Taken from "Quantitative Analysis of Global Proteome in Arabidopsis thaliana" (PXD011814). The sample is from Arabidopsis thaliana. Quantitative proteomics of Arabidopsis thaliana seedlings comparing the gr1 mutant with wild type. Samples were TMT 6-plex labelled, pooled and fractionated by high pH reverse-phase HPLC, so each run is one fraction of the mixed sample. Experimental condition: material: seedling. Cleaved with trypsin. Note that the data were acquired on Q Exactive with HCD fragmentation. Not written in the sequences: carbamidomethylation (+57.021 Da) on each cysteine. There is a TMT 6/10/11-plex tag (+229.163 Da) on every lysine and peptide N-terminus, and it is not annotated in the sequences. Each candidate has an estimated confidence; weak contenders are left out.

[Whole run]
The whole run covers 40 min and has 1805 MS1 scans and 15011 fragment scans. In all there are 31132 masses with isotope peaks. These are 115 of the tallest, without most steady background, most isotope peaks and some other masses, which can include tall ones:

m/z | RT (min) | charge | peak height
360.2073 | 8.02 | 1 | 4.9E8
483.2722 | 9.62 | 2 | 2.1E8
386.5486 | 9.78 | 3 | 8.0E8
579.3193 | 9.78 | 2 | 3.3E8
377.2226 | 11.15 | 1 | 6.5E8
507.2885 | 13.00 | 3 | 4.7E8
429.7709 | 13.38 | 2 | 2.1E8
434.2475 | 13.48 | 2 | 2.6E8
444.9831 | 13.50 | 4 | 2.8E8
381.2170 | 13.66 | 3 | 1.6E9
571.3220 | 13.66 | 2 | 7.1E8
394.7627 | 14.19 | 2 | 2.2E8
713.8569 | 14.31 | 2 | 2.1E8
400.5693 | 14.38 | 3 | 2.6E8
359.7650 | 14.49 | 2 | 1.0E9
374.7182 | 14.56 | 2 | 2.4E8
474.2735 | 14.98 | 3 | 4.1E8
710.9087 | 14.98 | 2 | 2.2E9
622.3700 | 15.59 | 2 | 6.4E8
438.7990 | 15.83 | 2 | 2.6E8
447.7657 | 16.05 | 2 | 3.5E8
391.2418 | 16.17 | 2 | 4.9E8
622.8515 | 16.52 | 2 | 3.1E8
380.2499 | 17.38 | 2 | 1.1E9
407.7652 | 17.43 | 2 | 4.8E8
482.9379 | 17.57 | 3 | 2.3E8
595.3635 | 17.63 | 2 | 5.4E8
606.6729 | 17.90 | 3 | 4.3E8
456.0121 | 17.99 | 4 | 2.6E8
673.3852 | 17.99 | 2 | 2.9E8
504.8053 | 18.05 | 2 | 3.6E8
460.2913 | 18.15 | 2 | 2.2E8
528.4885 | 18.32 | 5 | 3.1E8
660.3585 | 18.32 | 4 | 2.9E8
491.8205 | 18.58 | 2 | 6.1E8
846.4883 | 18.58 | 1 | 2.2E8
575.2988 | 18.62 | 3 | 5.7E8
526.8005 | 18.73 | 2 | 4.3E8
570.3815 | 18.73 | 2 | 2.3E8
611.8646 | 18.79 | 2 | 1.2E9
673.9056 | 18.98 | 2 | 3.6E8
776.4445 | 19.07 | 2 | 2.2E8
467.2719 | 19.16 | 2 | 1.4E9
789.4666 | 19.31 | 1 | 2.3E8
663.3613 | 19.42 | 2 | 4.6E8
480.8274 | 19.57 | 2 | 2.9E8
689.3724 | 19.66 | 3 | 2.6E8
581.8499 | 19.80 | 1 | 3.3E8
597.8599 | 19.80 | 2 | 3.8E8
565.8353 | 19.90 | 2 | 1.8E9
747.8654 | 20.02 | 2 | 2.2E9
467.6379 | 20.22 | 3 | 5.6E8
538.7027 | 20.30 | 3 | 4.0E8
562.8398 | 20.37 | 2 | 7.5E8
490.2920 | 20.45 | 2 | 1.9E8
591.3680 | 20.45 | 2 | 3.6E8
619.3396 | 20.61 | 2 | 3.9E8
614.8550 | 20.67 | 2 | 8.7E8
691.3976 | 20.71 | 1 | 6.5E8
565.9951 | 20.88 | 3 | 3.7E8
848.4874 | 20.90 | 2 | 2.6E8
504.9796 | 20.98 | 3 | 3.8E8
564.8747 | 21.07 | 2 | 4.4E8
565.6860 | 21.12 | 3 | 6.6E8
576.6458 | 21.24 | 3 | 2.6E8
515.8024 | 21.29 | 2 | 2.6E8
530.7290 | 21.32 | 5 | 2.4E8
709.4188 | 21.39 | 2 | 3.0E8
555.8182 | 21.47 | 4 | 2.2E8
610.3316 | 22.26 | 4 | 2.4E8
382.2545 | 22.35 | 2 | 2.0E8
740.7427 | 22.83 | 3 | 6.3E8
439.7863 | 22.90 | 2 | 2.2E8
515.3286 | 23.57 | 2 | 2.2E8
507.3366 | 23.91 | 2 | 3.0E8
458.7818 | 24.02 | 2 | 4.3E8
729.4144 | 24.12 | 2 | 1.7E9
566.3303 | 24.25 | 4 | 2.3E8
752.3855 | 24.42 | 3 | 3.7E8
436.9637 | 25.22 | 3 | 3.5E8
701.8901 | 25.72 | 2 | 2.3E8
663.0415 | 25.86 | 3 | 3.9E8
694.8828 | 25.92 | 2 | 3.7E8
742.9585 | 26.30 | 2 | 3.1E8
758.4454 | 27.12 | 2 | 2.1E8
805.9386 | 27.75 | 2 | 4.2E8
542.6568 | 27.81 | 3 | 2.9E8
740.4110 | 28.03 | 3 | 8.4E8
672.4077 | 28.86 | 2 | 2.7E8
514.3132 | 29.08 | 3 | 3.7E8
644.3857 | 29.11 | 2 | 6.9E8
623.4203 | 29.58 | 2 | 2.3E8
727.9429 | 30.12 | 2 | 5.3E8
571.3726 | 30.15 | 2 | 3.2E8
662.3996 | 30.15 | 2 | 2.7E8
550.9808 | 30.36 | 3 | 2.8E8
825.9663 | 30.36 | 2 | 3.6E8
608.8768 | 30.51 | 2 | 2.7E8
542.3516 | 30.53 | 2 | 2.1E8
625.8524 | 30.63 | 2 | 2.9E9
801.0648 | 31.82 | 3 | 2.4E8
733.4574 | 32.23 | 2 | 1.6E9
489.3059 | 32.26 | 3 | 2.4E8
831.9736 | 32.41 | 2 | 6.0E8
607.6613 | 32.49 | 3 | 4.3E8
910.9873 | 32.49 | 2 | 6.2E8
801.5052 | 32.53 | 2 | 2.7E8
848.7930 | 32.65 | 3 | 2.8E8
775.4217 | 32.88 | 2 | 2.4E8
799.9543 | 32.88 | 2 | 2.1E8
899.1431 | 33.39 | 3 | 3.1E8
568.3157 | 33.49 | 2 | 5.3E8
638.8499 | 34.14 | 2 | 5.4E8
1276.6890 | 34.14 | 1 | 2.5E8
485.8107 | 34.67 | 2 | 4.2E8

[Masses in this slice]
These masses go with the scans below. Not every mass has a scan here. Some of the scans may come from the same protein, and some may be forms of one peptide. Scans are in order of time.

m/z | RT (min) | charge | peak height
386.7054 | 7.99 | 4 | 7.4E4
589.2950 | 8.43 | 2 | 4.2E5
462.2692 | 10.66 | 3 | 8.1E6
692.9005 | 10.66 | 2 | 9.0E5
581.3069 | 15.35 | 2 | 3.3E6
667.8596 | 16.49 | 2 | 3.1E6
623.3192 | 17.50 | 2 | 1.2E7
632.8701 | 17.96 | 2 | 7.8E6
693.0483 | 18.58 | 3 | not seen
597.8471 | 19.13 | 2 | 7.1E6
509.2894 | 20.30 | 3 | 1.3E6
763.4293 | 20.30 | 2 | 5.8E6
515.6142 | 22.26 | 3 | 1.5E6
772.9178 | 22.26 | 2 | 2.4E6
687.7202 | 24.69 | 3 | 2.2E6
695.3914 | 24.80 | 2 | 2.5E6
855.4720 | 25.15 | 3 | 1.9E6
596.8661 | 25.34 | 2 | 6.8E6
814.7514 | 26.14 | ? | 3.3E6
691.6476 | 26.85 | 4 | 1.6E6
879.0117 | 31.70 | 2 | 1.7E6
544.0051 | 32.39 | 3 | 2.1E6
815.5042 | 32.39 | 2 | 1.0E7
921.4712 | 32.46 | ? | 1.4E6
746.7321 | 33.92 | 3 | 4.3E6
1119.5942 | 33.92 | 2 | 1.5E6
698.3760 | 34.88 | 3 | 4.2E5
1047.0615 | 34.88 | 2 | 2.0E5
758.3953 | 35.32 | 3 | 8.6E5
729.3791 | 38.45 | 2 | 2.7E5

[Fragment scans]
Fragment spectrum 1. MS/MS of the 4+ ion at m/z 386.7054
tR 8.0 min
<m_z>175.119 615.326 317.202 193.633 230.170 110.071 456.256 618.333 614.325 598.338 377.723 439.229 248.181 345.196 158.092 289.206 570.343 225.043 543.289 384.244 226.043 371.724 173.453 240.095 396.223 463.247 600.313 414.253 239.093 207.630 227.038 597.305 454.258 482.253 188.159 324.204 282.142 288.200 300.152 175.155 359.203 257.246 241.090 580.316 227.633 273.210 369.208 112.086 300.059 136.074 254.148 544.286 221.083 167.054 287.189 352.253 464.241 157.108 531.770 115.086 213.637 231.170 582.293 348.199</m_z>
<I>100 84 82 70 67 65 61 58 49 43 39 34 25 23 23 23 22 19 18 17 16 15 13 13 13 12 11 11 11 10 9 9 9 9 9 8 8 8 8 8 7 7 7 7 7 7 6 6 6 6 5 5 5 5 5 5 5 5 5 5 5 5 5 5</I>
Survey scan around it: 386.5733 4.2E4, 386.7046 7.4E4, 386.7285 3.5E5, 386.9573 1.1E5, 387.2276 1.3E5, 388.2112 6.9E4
Shortlist:
1) DHHYDKDR (about even, 50%)
2) other (about even, 50%)
Marked peaks: y1 at 175.119 | y3^2 at 324.204 | y5^2 at 463.247 | y6^2 at 531.770 | y7^2 at 600.313 | b1 at 345.196 | b2 at 482.253 | y1-H2O at 157.108 | y1-NH3 at 158.092 | b2-H2O at 464.241 | a1 at 317.202 | a2 at 454.258 | Imm-H at 110.071 | Imm-R-NH3 at 112.086 | Imm-Y at 136.074 | tag ion at 230.170

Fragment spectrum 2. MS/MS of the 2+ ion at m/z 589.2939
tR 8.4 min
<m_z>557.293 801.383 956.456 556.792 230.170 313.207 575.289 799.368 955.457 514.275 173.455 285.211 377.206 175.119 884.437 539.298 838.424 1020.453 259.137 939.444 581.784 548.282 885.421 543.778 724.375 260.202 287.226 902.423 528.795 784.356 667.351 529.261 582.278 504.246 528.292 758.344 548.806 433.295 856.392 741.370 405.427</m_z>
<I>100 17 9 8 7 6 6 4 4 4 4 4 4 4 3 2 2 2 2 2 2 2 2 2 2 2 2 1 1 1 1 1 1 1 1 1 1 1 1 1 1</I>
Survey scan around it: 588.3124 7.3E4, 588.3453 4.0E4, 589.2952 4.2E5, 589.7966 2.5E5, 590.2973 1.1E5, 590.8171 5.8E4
Shortlist:
1) M[+15.9949]PEAGGNTR (almost certain, 99%)
Marked peaks: y1 at 175.119 | y6 at 575.289 | y8 at 801.383 | b1 at 377.206 | b7 at 902.423 | y2-NH3 at 259.137 | y8-NH3 at 784.356 | b3-CH4SO at 539.298 | b7-CH4SO at 838.424 | prec-CH4SO^2 at 557.293 | tag ion at 230.170

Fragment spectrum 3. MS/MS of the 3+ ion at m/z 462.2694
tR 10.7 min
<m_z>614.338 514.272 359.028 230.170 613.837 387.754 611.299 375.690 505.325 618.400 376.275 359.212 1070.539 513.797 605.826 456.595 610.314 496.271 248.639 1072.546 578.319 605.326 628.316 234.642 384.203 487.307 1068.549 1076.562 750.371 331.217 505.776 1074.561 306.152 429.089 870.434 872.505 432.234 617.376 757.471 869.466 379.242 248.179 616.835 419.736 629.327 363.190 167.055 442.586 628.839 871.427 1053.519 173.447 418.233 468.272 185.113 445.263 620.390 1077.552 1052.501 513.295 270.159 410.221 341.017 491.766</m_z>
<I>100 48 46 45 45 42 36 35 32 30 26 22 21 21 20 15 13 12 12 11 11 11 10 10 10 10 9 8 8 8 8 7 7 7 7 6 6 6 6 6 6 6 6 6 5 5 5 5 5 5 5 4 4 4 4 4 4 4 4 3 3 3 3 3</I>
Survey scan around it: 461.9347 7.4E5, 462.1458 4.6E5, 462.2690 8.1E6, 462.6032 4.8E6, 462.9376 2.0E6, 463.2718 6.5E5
Shortlist:
1) EHDRLEK (almost certain, 99%)
Marked peaks: y1 at 376.275 | y3 at 618.400 | y4^2 at 387.754 | y5^2 at 445.263 | y6^2 at 513.797 | b1 at 359.212 | b2 at 496.271 | b2^2 at 248.639 | b3 at 611.299 | b3^2 at 306.152 | b4^2 at 384.203 | y2-H2O at 487.307 | y4-NH3 at 757.471 | y4-NH3^2 at 379.242 | y5-NH3 at 872.505 | b4-NH3 at 750.371 | b4-NH3^2 at 375.690 | b5-NH3^2 at 432.234 | a1 at 331.217 | a2 at 468.272 | prec-NH3^3 at 456.595 | tag ion at 230.170

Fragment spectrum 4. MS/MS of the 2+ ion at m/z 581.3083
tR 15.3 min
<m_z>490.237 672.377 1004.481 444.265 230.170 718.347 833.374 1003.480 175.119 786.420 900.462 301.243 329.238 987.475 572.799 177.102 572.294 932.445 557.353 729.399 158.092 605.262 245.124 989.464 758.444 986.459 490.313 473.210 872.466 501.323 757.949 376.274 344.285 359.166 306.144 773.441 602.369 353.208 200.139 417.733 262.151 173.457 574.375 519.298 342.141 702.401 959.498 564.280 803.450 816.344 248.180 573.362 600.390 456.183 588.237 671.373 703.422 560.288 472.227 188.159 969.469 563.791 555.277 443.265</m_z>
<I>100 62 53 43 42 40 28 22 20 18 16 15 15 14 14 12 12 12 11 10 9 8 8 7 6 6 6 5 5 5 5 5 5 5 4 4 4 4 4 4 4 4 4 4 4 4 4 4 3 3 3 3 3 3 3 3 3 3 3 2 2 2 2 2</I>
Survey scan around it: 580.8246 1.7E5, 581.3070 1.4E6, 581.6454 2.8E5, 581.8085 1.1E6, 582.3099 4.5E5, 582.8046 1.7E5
Shortlist:
1) VDIDGGNSR (almost certain, 99%)
Marked peaks: y1 at 175.119 | y2 at 262.151 | y5 at 490.237 | y6 at 605.262 | y7 at 718.347 | y8 at 833.374 | b1 at 329.238 | b2 at 444.265 | b3 at 557.353 | b4 at 672.377 | b5 at 729.399 | b6 at 786.420 | b7 at 900.462 | y1-NH3 at 158.092 | y2-NH3 at 245.124 | y3-NH3 at 359.166 | y5-H2O at 472.227 | y5-NH3 at 473.210 | y6-NH3 at 588.237 | y8-NH3 at 816.344 | a1 at 301.243 | a7 at 872.466 | tag ion at 230.170

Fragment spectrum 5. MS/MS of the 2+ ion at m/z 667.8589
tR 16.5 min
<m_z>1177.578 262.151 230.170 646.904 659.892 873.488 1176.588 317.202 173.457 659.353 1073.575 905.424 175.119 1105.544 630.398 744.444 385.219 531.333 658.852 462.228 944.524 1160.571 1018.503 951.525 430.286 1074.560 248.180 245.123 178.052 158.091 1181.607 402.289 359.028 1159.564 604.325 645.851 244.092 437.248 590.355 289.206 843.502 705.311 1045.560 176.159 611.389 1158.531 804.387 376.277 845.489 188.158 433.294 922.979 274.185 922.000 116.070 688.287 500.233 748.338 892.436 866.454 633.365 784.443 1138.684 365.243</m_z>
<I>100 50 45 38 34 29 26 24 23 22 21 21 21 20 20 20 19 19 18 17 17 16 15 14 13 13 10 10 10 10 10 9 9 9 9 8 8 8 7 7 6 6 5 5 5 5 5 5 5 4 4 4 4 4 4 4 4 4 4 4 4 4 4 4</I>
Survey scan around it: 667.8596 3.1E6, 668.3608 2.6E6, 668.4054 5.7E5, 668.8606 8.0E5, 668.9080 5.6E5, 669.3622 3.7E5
Shortlist: unassigned

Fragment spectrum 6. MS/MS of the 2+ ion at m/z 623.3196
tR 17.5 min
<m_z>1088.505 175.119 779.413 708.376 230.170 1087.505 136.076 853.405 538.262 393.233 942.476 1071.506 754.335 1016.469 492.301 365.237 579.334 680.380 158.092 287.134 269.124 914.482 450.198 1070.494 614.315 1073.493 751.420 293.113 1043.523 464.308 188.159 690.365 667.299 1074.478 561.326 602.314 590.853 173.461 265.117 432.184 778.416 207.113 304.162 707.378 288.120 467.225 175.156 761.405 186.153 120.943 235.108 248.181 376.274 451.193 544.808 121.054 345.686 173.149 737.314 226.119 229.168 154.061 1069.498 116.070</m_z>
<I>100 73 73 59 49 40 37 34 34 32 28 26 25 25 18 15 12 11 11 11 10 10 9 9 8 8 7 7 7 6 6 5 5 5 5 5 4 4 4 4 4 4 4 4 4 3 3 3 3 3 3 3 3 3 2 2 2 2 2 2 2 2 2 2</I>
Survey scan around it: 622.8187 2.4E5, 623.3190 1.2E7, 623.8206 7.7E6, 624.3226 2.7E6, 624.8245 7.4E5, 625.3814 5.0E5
Shortlist:
1) YVSEAYER (almost certain, 99%)
Marked peaks: y1 at 175.119 | y2 at 304.162 | y3 at 467.225 | y4 at 538.262 | y5 at 667.299 | y6 at 754.335 | y7 at 853.405 | b1 at 393.233 | b2 at 492.301 | b3 at 579.334 | b4 at 708.376 | b5 at 779.413 | b6 at 942.476 | y1-NH3 at 158.092 | y2-NH3 at 287.134 | y3-NH3 at 450.198 | y6-NH3 at 737.314 | b3-H2O at 561.326 | b4-H2O at 690.365 | b5-H2O at 761.405 | a1 at 365.237 | a2 at 464.308 | a4 at 680.380 | a5 at 751.420 | a6 at 914.482 | prec-H2O^2 at 614.315 | internal AY-CO at 207.113 | internal AY at 235.108 | internal YE-CO at 265.117 | internal SEA at 288.120 | internal YE at 293.113 | Imm-Y at 136.076 | tag ion at 230.170

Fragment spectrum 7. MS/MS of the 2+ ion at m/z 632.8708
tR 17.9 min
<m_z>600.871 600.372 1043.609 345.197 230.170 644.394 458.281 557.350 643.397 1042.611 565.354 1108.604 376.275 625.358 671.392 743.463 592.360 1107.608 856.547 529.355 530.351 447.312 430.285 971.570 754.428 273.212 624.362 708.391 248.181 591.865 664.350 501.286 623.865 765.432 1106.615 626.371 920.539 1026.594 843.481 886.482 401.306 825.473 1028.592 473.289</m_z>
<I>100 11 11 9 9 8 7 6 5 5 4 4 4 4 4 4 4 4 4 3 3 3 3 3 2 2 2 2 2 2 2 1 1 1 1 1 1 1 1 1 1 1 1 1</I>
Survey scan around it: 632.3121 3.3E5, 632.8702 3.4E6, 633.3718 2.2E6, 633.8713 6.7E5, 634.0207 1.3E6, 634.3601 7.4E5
Shortlist:
1) DLVNM[+15.9949]AK (almost certain, 99%)
Marked peaks: y1 at 376.275 | y2 at 447.312 | y4 at 708.391 | y6 at 920.539 | b1 at 345.197 | b2 at 458.281 | b3 at 557.350 | b4 at 671.392 | y3-CH4SO at 530.351 | y4-CH4SO at 644.394 | y5-CH4SO at 743.463 | y6-CH4SO at 856.547 | b5-CH4SO at 754.428 | a2 at 430.285 | a3 at 529.355 | a4 at 643.397 | prec-CH4SO^2 at 600.871 | prec-H2O^2 at 623.865 | prec-NH3^2 at 624.362 | tag ion at 230.170

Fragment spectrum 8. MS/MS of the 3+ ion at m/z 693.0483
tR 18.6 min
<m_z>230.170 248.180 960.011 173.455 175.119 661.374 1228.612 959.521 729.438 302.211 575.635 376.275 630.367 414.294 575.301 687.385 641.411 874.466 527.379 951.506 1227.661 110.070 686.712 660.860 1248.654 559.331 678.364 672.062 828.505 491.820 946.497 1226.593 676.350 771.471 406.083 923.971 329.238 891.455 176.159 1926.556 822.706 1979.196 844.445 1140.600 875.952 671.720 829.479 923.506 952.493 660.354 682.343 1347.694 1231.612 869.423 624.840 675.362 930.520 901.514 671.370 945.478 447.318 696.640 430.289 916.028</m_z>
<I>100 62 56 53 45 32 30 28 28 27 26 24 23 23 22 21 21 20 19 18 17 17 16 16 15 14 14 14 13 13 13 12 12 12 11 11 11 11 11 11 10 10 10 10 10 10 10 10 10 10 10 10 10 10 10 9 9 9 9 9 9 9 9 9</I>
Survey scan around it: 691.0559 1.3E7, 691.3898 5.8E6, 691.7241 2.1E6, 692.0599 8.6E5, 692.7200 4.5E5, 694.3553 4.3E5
Shortlist:
1) VTEAVVGSGEEADKAR as its M+1 isotope (almost certain, 99%)
Marked peaks: y1 at 175.119 | y3^2 at 302.211 | y10 at 1248.654 | y11 at 1347.694 | y15^2 at 874.466 | b1 at 329.238 | b2 at 430.289 | b3 at 559.331 | b4 at 630.367 | b5 at 729.438 | b6 at 828.505 | b15^2 at 951.506 | y5-H2O at 771.471 | y10-NH3 at 1231.612 | b10-H2O at 1140.600 | prec-H2O^3 at 686.712 | tag ion at 230.170

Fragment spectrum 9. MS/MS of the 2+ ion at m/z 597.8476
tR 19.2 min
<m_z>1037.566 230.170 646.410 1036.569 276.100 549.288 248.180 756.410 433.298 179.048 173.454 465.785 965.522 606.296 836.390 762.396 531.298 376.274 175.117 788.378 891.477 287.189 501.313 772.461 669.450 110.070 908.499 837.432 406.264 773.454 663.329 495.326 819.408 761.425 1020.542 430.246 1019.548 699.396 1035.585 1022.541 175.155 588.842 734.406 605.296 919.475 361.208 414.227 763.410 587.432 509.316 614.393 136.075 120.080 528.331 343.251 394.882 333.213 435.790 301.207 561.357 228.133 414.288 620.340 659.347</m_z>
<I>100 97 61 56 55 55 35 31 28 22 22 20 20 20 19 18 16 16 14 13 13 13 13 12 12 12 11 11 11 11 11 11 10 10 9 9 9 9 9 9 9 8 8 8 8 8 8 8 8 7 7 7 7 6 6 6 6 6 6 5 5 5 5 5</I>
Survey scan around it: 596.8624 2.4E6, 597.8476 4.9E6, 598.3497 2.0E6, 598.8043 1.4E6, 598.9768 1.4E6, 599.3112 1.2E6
Shortlist:
1) GFDGGVGK (almost certain, 99%)
Marked peaks: y1 at 376.274 | y2 at 433.298 | y5 at 646.410 | y6 at 761.425 | y7 at 908.499 | b1 at 287.189 | b3 at 549.288 | b5 at 663.329 | b6 at 762.396 | b7 at 819.408 | y7-NH3 at 891.477 | a2 at 406.264 | a6 at 734.406 | prec-H2O^2 at 588.842 | Imm-F at 120.080 | tag ion at 230.170

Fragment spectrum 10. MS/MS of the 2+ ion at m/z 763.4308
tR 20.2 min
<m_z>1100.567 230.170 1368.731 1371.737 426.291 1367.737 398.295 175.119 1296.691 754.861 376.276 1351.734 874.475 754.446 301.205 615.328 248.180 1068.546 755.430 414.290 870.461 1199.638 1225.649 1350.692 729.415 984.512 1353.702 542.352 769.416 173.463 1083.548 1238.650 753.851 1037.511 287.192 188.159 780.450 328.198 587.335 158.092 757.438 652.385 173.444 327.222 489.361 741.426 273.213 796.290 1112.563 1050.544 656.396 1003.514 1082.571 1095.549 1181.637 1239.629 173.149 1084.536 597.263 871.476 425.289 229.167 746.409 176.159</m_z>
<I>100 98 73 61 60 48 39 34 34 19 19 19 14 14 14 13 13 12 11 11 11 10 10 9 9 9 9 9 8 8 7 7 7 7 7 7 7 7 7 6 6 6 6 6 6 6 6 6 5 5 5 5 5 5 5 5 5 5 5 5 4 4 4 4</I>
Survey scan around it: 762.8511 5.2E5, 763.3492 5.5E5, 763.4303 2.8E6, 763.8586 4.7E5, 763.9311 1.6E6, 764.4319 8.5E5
Shortlist:
1) PVPEQNSSLGLR (almost certain, 99%)
Marked peaks: y1 at 175.119 | y7 at 746.409 | y8 at 874.475 | y9 at 1003.514 | y10 at 1100.567 | y11 at 1199.638 | b1 at 327.222 | b2 at 426.291 | b4 at 652.385 | b5 at 780.450 | b8 at 1068.546 | b9 at 1181.637 | b10 at 1238.650 | b11 at 1351.734 | y1-NH3 at 158.092 | y3-NH3 at 328.198 | y10-H2O at 1082.571 | y10-NH3 at 1083.548 | b8-H2O at 1050.544 | a2 at 398.295 | tag ion at 230.170

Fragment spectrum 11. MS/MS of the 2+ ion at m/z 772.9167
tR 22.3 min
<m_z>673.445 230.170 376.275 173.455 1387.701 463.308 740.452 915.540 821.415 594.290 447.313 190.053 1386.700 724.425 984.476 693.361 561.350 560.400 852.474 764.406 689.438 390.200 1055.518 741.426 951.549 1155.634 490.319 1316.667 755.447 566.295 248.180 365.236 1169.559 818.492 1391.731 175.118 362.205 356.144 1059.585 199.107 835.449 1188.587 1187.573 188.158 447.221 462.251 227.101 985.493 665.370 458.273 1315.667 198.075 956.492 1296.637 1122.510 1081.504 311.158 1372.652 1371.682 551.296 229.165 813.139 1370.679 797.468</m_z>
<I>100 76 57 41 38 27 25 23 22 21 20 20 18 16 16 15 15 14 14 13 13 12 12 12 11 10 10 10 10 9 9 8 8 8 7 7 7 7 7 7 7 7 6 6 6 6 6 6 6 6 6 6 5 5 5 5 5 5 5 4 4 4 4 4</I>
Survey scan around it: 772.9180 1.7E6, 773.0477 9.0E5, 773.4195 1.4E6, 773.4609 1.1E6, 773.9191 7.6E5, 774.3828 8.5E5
Shortlist:
1) CGFVQYANK (almost certain, 99%)
Marked peaks: y1 at 376.275 | y2 at 490.319 | y3 at 561.350 | y4 at 724.425 | y5 at 852.474 | y6 at 951.549 | y8 at 1155.634 | b1 at 390.200 | b2 at 447.221 | b3 at 594.290 | b4 at 693.361 | b5 at 821.415 | b6 at 984.476 | b7 at 1055.518 | b8 at 1169.559 | y5-NH3 at 835.449 | a1 at 362.205 | a3 at 566.295 | prec-NH3^2 at 764.406 | tag ion at 230.170

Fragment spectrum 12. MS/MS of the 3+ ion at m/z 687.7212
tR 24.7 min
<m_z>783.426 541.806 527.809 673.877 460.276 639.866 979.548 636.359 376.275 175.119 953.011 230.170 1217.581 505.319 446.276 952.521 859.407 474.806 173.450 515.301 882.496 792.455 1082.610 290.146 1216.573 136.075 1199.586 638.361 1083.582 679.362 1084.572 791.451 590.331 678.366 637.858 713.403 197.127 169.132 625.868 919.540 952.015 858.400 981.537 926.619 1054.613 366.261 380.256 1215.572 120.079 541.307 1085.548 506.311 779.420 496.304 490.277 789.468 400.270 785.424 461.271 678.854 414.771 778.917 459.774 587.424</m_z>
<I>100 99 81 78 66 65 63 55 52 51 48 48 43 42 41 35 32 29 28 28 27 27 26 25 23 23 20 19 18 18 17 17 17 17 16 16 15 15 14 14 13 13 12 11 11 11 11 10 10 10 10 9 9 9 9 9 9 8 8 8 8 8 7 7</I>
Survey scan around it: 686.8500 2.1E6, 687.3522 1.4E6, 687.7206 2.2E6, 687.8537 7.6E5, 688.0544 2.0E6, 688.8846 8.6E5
Shortlist:
1) KATCYPVFMEK (almost certain, 99%)
Marked peaks: y1 at 376.275 | y2 at 505.319 | y3 at 636.359 | y4 at 783.426 | y5 at 882.496 | y6 at 979.548 | y6^2 at 490.277 | b1 at 587.424 | b3^2 at 380.256 | b4 at 919.540 | b4^2 at 460.276 | b5 at 1082.610 | b5^2 at 541.806 | b6^2 at 590.331 | b7^2 at 639.866 | b8^2 at 713.403 | b9^2 at 778.917 | a5 at 1054.613 | internal PV-CO at 169.132 | internal PV at 197.127 | Imm-F at 120.079 | Imm-Y at 136.075 | tag ion at 230.170 | b9^2+i at 779.420
Probable co-eluting peptide: GLDYIYEDR/2 at m/z 686.85, with y1 at 175.119 | y2 at 290.146 | b3 at 515.301 | b4 at 678.366 | b5 at 791.451 | y6 at 858.400

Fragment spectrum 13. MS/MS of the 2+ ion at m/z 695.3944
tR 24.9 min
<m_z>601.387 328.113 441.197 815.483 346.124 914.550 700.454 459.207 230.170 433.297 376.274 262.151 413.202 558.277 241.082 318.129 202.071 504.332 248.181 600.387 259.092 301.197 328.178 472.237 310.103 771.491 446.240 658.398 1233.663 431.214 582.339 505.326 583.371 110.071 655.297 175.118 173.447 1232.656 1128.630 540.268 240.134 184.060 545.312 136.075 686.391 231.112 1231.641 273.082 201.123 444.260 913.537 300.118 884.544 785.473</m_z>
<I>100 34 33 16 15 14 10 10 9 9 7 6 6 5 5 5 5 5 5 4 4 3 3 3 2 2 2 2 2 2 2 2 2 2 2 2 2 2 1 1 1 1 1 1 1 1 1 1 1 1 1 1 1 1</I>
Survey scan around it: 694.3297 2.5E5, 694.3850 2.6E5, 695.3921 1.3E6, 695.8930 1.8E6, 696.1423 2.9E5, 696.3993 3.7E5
Shortlist:
1) TDVILIEDSR (highly likely, 90%)
Marked peaks: y1 at 175.118 | y2 at 262.151 | b2 at 446.240 | b3 at 545.312 | b4 at 658.398 | b5 at 771.491 | b8 at 1128.630 | prec-H2O^2 at 686.391 | tag ion at 230.170

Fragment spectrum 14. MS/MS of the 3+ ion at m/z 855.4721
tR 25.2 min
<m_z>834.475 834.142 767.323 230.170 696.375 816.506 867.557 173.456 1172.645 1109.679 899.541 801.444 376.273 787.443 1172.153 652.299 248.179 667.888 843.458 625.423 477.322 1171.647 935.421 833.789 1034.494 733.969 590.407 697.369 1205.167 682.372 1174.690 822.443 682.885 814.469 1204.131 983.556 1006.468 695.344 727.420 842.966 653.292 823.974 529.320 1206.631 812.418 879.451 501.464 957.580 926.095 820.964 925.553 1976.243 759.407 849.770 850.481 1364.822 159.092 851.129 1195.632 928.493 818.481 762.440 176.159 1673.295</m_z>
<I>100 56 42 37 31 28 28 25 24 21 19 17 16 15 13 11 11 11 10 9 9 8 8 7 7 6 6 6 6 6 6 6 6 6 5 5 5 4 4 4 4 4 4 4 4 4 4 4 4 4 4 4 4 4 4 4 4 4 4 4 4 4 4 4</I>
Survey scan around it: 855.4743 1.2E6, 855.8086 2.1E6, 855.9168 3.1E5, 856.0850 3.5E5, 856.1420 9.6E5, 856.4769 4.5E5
Shortlist:
1) FCDDPAVKPIM[+15.9949]PEITK (almost certain, 99%)
Marked peaks: y1 at 376.273 | y2 at 477.322 | y3 at 590.407 | y5 at 816.506 | y12^2 at 899.541 | b3 at 652.299 | b4 at 767.323 | b6 at 935.421 | b7 at 1034.494 | b8^2 at 696.375 | b10^2 at 801.444 | y8-CH4SO at 1109.679 | y12-CH4SO^2 at 867.557 | prec-CH4SO^3 at 834.142 | internal PAVK at 625.423 | tag ion at 230.170 | prec-CH4SO^3+i at 834.475

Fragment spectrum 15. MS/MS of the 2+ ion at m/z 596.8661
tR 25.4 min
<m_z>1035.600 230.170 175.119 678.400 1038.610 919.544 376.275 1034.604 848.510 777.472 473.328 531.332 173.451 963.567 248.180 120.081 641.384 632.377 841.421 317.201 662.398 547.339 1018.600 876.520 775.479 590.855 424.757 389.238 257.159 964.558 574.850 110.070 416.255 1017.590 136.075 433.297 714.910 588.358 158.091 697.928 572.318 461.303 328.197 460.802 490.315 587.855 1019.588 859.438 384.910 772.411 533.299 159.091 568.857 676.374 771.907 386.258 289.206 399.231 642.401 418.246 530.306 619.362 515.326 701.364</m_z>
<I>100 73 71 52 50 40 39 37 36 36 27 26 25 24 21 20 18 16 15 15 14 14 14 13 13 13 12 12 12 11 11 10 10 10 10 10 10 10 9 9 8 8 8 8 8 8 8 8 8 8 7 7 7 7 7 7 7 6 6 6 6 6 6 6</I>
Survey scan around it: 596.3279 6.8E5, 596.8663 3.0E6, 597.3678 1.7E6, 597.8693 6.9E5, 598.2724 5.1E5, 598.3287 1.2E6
Shortlist:
1) STLFVAAVR (almost certain, 99%)
Marked peaks: y1 at 175.119 | y4 at 416.255 | y5 at 515.326 | y6 at 662.398 | y7 at 775.479 | y8 at 876.520 | b1 at 317.201 | b2 at 418.246 | b3 at 531.332 | b4 at 678.400 | b5 at 777.472 | b6 at 848.510 | b7 at 919.544 | b8 at 1018.600 | y1-NH3 at 158.091 | y2-NH3 at 257.159 | y3-NH3 at 328.197 | y4-NH3 at 399.231 | a1 at 289.206 | prec-H2O^2 at 587.855 | prec-NH3^2 at 588.358 | Imm-F at 120.081 | tag ion at 230.170

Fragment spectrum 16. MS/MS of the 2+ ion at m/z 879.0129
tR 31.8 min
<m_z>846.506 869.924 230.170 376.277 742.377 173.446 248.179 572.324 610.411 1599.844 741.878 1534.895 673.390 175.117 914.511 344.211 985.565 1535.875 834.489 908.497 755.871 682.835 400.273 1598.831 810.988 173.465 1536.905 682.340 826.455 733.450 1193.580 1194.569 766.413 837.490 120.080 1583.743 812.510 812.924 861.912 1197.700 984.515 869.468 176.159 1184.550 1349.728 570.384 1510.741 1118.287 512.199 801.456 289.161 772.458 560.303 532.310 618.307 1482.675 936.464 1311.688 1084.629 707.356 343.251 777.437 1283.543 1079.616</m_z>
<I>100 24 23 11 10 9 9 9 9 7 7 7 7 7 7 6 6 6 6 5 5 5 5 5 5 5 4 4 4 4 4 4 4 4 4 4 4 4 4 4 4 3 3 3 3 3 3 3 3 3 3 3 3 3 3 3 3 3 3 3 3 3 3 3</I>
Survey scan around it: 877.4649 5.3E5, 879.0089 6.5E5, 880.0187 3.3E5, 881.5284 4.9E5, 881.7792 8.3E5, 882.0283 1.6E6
Shortlist:
1) GCILVASSPEILLR (highly likely, 90%)
Marked peaks: y1 at 175.117 | y8 at 914.511 | y9 at 985.565 | y10 at 1084.629 | y11 at 1197.700 | b3 at 560.303 | b4 at 673.390 | b5 at 772.458 | a3 at 532.310 | tag ion at 230.170

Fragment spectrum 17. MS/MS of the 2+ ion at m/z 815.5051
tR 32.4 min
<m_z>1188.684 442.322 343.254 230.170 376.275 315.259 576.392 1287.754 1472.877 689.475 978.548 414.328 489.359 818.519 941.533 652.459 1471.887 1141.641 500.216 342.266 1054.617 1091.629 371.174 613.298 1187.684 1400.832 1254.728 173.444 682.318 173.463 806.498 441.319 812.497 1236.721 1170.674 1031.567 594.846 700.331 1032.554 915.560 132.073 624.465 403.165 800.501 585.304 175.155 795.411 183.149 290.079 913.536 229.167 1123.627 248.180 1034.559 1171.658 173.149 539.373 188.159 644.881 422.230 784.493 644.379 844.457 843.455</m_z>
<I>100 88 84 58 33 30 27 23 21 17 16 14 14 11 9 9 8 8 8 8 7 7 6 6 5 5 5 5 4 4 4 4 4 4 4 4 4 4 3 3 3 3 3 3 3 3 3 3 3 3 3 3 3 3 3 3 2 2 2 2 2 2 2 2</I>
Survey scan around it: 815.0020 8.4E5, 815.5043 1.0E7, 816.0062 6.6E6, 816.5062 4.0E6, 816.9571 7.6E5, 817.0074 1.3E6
Shortlist:
1) IVPLCELSIK (almost certain, 99%)
Marked peaks: y1 at 376.275 | y2 at 489.359 | y3 at 576.392 | y4 at 689.475 | y5 at 818.519 | y6 at 978.548 | y7 at 1091.629 | y8 at 1188.684 | y8^2 at 594.846 | y9 at 1287.754 | y9^2 at 644.379 | b1 at 343.254 | b2 at 442.322 | b3 at 539.373 | b4 at 652.459 | b6 at 941.533 | b7 at 1054.617 | b8 at 1141.641 | b9 at 1254.728 | y5-H2O at 800.501 | y8-H2O at 1170.674 | y8-NH3 at 1171.658 | b8-H2O at 1123.627 | b9-H2O at 1236.721 | a1 at 315.259 | a2 at 414.328 | a4 at 624.465 | a6 at 913.536 | prec-H2O^2 at 806.498 | internal CE at 290.079 | internal PLC at 371.174 | internal LCE at 403.165 | internal PLCE at 500.216 | internal PLCEL at 613.298 | internal PLCELS at 700.331 | tag ion at 230.170 | y9^2+i at 644.881

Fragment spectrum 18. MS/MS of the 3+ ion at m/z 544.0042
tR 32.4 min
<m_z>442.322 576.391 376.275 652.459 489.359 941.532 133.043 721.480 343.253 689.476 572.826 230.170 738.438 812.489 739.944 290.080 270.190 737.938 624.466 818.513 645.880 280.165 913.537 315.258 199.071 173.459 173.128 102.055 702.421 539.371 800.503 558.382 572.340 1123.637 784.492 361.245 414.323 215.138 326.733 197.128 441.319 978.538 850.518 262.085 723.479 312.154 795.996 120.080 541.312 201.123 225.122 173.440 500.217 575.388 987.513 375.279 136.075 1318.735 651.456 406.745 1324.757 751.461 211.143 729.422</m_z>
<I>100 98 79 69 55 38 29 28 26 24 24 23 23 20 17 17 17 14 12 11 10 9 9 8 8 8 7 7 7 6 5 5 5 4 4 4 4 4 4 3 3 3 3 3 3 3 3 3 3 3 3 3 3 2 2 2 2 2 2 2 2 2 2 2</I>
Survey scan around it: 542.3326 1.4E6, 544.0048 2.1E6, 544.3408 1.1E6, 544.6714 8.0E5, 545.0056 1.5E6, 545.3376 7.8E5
The same neutral mass as scan 17, in a different charge state and at about the same time. Shared peaks include scan 17's b3, b4, b6, y1, y2, y3, y4 and y5.
Shortlist:
1) IVPLCELSIK (almost certain, 99%)
Marked peaks: y1 at 376.275 | y2 at 489.359 | y3 at 576.391 | y4 at 689.476 | y5 at 818.513 | b1 at 343.253 | b2 at 442.322 | b3 at 539.371 | b4 at 652.459 | b5 at 812.489 | b6 at 941.532 | y3-H2O at 558.382 | y5-H2O at 800.503 | b8-H2O at 1123.637 | a1 at 315.258 | a2 at 414.323 | a4 at 624.466 | a5 at 784.492 | a6 at 913.537 | internal LS-CO at 173.128 | internal VP at 197.128 | internal LS at 201.123 | internal PL at 211.143 | internal CE-CO at 262.085 | internal CE at 290.080 | internal PLCE at 500.217 | Imm-E at 102.055 | Imm-C(cam) at 133.043 | tag ion at 230.170

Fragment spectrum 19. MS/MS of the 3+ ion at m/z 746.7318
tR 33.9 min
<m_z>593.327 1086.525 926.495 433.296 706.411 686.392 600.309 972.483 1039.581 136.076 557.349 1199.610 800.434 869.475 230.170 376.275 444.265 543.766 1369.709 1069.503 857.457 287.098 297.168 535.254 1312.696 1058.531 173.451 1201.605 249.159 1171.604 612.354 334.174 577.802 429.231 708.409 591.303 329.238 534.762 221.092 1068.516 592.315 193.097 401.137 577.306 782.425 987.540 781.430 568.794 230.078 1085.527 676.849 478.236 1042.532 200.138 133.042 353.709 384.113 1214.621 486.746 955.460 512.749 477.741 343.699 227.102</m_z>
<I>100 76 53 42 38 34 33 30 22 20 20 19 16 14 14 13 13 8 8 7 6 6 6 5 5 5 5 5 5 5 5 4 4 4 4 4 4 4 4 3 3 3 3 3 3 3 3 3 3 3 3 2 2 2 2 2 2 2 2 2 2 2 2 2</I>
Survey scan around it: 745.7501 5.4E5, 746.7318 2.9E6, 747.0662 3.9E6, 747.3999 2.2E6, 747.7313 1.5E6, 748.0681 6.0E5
Shortlist:
1) VDLENGDNILGYICGK (almost certain, 99%)
Marked peaks: y1 at 376.275 | y2 at 433.296 | y3 at 593.327 | y3^2 at 297.168 | y4 at 706.411 | y4^2 at 353.709 | y5 at 869.475 | y6 at 926.495 | y7 at 1039.581 | b1 at 329.238 | b2 at 444.265 | b3 at 557.349 | b4 at 686.392 | b5 at 800.434 | b6 at 857.457 | b7 at 972.483 | b8 at 1086.525 | b9 at 1199.610 | b10 at 1312.696 | b11 at 1369.709 | b5-H2O at 782.425 | b7-NH3 at 955.460 | b8-H2O at 1068.516 | b8-NH3 at 1069.503 | a8 at 1058.531 | internal GY-CO at 193.097 | internal GY at 221.092 | internal DN at 230.078 | internal NGD at 287.098 | internal LGY at 334.174 | Imm-C(cam) at 133.042 | Imm-Y at 136.076 | tag ion at 230.170

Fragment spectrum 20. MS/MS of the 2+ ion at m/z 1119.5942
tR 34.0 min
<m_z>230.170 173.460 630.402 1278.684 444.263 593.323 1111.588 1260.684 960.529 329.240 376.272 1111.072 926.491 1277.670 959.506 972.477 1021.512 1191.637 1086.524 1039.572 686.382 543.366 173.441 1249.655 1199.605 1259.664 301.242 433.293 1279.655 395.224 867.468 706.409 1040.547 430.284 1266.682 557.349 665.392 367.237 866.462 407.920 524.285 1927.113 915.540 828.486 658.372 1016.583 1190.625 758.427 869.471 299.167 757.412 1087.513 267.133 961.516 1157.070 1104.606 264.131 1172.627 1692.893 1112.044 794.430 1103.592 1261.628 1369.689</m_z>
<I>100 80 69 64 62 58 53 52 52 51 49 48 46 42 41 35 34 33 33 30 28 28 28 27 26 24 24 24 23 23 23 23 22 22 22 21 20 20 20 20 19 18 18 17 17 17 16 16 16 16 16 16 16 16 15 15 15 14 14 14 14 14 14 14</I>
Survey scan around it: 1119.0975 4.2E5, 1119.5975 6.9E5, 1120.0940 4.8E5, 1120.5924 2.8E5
Same neutral mass as scan 19, in a different charge state and at about the same time. Shared peaks include scan 19's b11, y1, y2, y3, y4, y5, y6 and y7.
Shortlist:
1) VDLENGDNILGYICGK (almost certain, 99%)
Marked peaks: y1 at 376.272 | y2 at 433.293 | y3 at 593.323 | y4 at 706.409 | y5 at 869.471 | y6 at 926.491 | y7 at 1039.572 | y9 at 1266.682 | b1 at 329.240 | b2 at 444.263 | b3 at 557.349 | b4 at 686.382 | b7 at 972.477 | b8 at 1086.524 | b9 at 1199.605 | b11 at 1369.689 | y9-NH3 at 1249.655 | a1 at 301.242 | prec-NH3^2 at 1111.072 | tag ion at 230.170

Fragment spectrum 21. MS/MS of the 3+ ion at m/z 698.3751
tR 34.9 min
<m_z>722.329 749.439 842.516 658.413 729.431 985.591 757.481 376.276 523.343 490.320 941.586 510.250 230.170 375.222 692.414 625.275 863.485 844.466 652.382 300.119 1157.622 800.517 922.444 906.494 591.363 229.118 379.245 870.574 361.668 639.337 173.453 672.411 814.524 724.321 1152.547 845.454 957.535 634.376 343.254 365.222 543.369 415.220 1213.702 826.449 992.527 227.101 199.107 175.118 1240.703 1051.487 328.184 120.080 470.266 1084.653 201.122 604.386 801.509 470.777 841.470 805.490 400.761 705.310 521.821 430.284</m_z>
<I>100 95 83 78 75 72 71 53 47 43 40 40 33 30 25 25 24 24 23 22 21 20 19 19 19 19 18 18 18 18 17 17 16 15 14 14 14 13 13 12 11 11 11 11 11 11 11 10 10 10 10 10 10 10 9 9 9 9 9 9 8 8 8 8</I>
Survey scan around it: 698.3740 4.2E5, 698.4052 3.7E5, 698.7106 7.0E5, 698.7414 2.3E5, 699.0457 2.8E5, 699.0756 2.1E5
Shortlist:
1) TVIEGLVTESLPN[+0.9840]GMFR (almost certain, 99%)
Marked peaks: y1 at 175.118 | y4 at 510.250 | y5 at 625.275 | y6 at 722.329 | y6^2 at 361.668 | y8 at 922.444 | y9 at 1051.487 | b2 at 430.284 | b3 at 543.369 | b4 at 672.411 | b5 at 729.431 | b6 at 842.516 | b7 at 941.586 | b10-H2O at 1240.703 | a6 at 814.524 | Imm-F at 120.080 | tag ion at 230.170

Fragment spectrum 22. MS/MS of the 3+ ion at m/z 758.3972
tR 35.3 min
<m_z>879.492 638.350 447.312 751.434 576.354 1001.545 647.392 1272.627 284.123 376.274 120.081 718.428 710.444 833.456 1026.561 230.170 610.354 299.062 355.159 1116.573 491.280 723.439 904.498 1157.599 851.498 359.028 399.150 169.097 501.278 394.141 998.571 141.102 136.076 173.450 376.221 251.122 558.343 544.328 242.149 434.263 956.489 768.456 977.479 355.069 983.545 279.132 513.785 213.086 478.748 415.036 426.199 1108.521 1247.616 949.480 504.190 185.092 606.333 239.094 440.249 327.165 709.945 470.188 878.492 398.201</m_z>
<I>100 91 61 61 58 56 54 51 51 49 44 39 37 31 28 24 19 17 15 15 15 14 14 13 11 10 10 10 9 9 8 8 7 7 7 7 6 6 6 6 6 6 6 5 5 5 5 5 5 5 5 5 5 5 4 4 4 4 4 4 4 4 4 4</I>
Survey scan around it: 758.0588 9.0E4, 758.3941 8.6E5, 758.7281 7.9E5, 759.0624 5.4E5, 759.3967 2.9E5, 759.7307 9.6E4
Shortlist:
1) GFGFIQFMDPADAAEAK (almost certain, 99%)
Marked peaks: y1 at 376.274 | y2 at 447.312 | y3 at 576.354 | y4 at 647.392 | y5 at 718.428 | y6 at 833.456 | y7 at 904.498 | y8 at 1001.545 | y8^2 at 501.278 | y9 at 1116.573 | y10 at 1247.616 | b2 at 434.263 | b3 at 491.280 | b4 at 638.350 | b5 at 751.434 | b6 at 879.492 | b7 at 1026.561 | b8 at 1157.599 | b9 at 1272.627 | y3-H2O at 558.343 | a4 at 610.354 | a5 at 723.439 | a6 at 851.498 | a7 at 998.571 | internal PA-CO at 141.102 | internal PA at 169.097 | internal DP-CO at 185.092 | internal DP at 213.086 | internal IQ at 242.149 | internal DPA at 284.123 | internal PADA at 355.159 | internal FMD at 394.141 | internal DPAD at 399.150 | internal PADAA at 426.199 | Imm-F at 120.081 | tag ion at 230.170

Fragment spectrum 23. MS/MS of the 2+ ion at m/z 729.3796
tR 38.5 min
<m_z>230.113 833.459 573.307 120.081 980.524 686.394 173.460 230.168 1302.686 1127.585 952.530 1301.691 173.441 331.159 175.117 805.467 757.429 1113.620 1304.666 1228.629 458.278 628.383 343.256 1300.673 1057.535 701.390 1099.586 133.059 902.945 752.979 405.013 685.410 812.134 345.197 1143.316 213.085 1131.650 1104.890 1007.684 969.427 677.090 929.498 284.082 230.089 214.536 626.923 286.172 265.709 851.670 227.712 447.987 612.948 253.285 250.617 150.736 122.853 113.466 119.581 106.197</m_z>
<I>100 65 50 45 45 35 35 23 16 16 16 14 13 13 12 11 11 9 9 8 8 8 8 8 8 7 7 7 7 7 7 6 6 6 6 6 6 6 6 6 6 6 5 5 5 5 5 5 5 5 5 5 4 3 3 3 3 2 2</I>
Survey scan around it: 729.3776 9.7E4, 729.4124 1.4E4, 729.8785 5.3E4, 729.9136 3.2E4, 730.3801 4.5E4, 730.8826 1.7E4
Shortlist:
1) LDDIFFFTPN (almost certain, 99%)
Marked peaks: y1 at 133.059 | y2 at 230.113 | y3 at 331.159 | b1 at 343.256 | b2 at 458.278 | b3 at 573.307 | b4 at 686.394 | b5 at 833.459 | b6 at 980.524 | b7 at 1127.585 | b8 at 1228.629 | y2-NH3 at 213.085 | a5 at 805.467 | a6 at 952.530 | Imm-F at 120.081 | tag ion at 230.168

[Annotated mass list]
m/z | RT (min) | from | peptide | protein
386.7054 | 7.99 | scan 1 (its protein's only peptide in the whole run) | DHHYDKDR (only a guess) | TAF15, if the peptide is right (rests on one peptide)
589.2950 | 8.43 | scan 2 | M[+15.9949]PEAGGNTR | MSSP1
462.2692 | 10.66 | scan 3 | EHDRLEK | SCPL49
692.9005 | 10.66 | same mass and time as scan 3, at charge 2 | EHDRLEK | SCPL49
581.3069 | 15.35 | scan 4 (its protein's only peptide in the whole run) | VDIDGGNSR | RABG3B (rests on one peptide)
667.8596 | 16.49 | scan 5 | unassigned | -
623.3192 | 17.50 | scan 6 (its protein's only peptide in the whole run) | YVSEAYER | SSL9 (rests on one peptide)
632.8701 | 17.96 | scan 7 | DLVNM[+15.9949]AK | FIB1 (or a close relative)
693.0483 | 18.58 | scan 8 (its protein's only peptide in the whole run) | VTEAVVGSGEEADKAR as its M+1 isotope | Late embryogenesis abundant protein (LEA) family protein (A0A178UQA5) (rests on one peptide)
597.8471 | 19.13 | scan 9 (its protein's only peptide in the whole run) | GFDGGVGK | Uncharacterized protein At3g63180 (Q0WND7) (rests on one peptide)
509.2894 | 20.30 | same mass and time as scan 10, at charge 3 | PVPEQNSSLGLR | MSSP1
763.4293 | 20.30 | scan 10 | PVPEQNSSLGLR | MSSP1
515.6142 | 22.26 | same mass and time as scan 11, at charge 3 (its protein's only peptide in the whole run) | CGFVQYANK | RBP45A (rests on one peptide)
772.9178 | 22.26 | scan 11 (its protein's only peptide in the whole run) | CGFVQYANK | RBP45A (rests on one peptide)
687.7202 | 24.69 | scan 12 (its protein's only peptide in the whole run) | KATCYPVFMEK | DJ1B (rests on one peptide)
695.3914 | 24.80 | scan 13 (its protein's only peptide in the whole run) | TDVILIEDSR | LECRKS1 (rests on one peptide)
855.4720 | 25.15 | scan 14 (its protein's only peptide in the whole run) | FCDDPAVKPIM[+15.9949]PEITK | GSTU18 (rests on one peptide)
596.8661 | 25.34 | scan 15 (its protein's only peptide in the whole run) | STLFVAAVR | Anthranilate phosphoribosyltransferase (F4I5H7) (rests on one peptide)
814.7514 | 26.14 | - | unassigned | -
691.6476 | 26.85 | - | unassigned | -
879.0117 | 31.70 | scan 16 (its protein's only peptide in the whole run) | GCILVASSPEILLR | ASA2 (rests on one peptide)
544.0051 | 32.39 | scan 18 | IVPLCELSIK | SCPL49
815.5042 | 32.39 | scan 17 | IVPLCELSIK | SCPL49
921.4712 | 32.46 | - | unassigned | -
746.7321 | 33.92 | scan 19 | VDLENGDNILGYICGK | At4g11175
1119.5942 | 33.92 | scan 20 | VDLENGDNILGYICGK | At4g11175
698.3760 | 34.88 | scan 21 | TVIEGLVTESLPN[+0.9840]GMFR | At4g11175
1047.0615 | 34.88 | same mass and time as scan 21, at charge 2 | TVIEGLVTESLPN[+0.9840]GMFR | At4g11175
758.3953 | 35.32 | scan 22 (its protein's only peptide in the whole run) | GFGFIQFMDPADAAEAK | SCL30A (rests on one peptide)
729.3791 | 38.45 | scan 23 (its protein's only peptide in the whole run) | LDDIFFFTPN | thiohydroximate-O-sulfate sulfate/sulfur-lyase (nitrile-forming) (A0A7G2EIY8) (rests on one peptide)

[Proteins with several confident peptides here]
- Scans 2 and 10: 2 peptides of Monosaccharide-sensing protein 1 (MSSP1, Q96290). These scans cover residues 271-282 and 310-318 of its 734 residues.
- Scans 3, 17 and 18: 2 peptides of Serine carboxypeptidase-like 49 (SCPL49, P32826). These scans cover residues 289-305 of its 516 residues.
- Scans 19, 20 and 21: 2 peptides of Translation initiation factor IF-1, chloroplastic (At4g11175, O82499). These scans cover residues 73-105 of its 141 residues.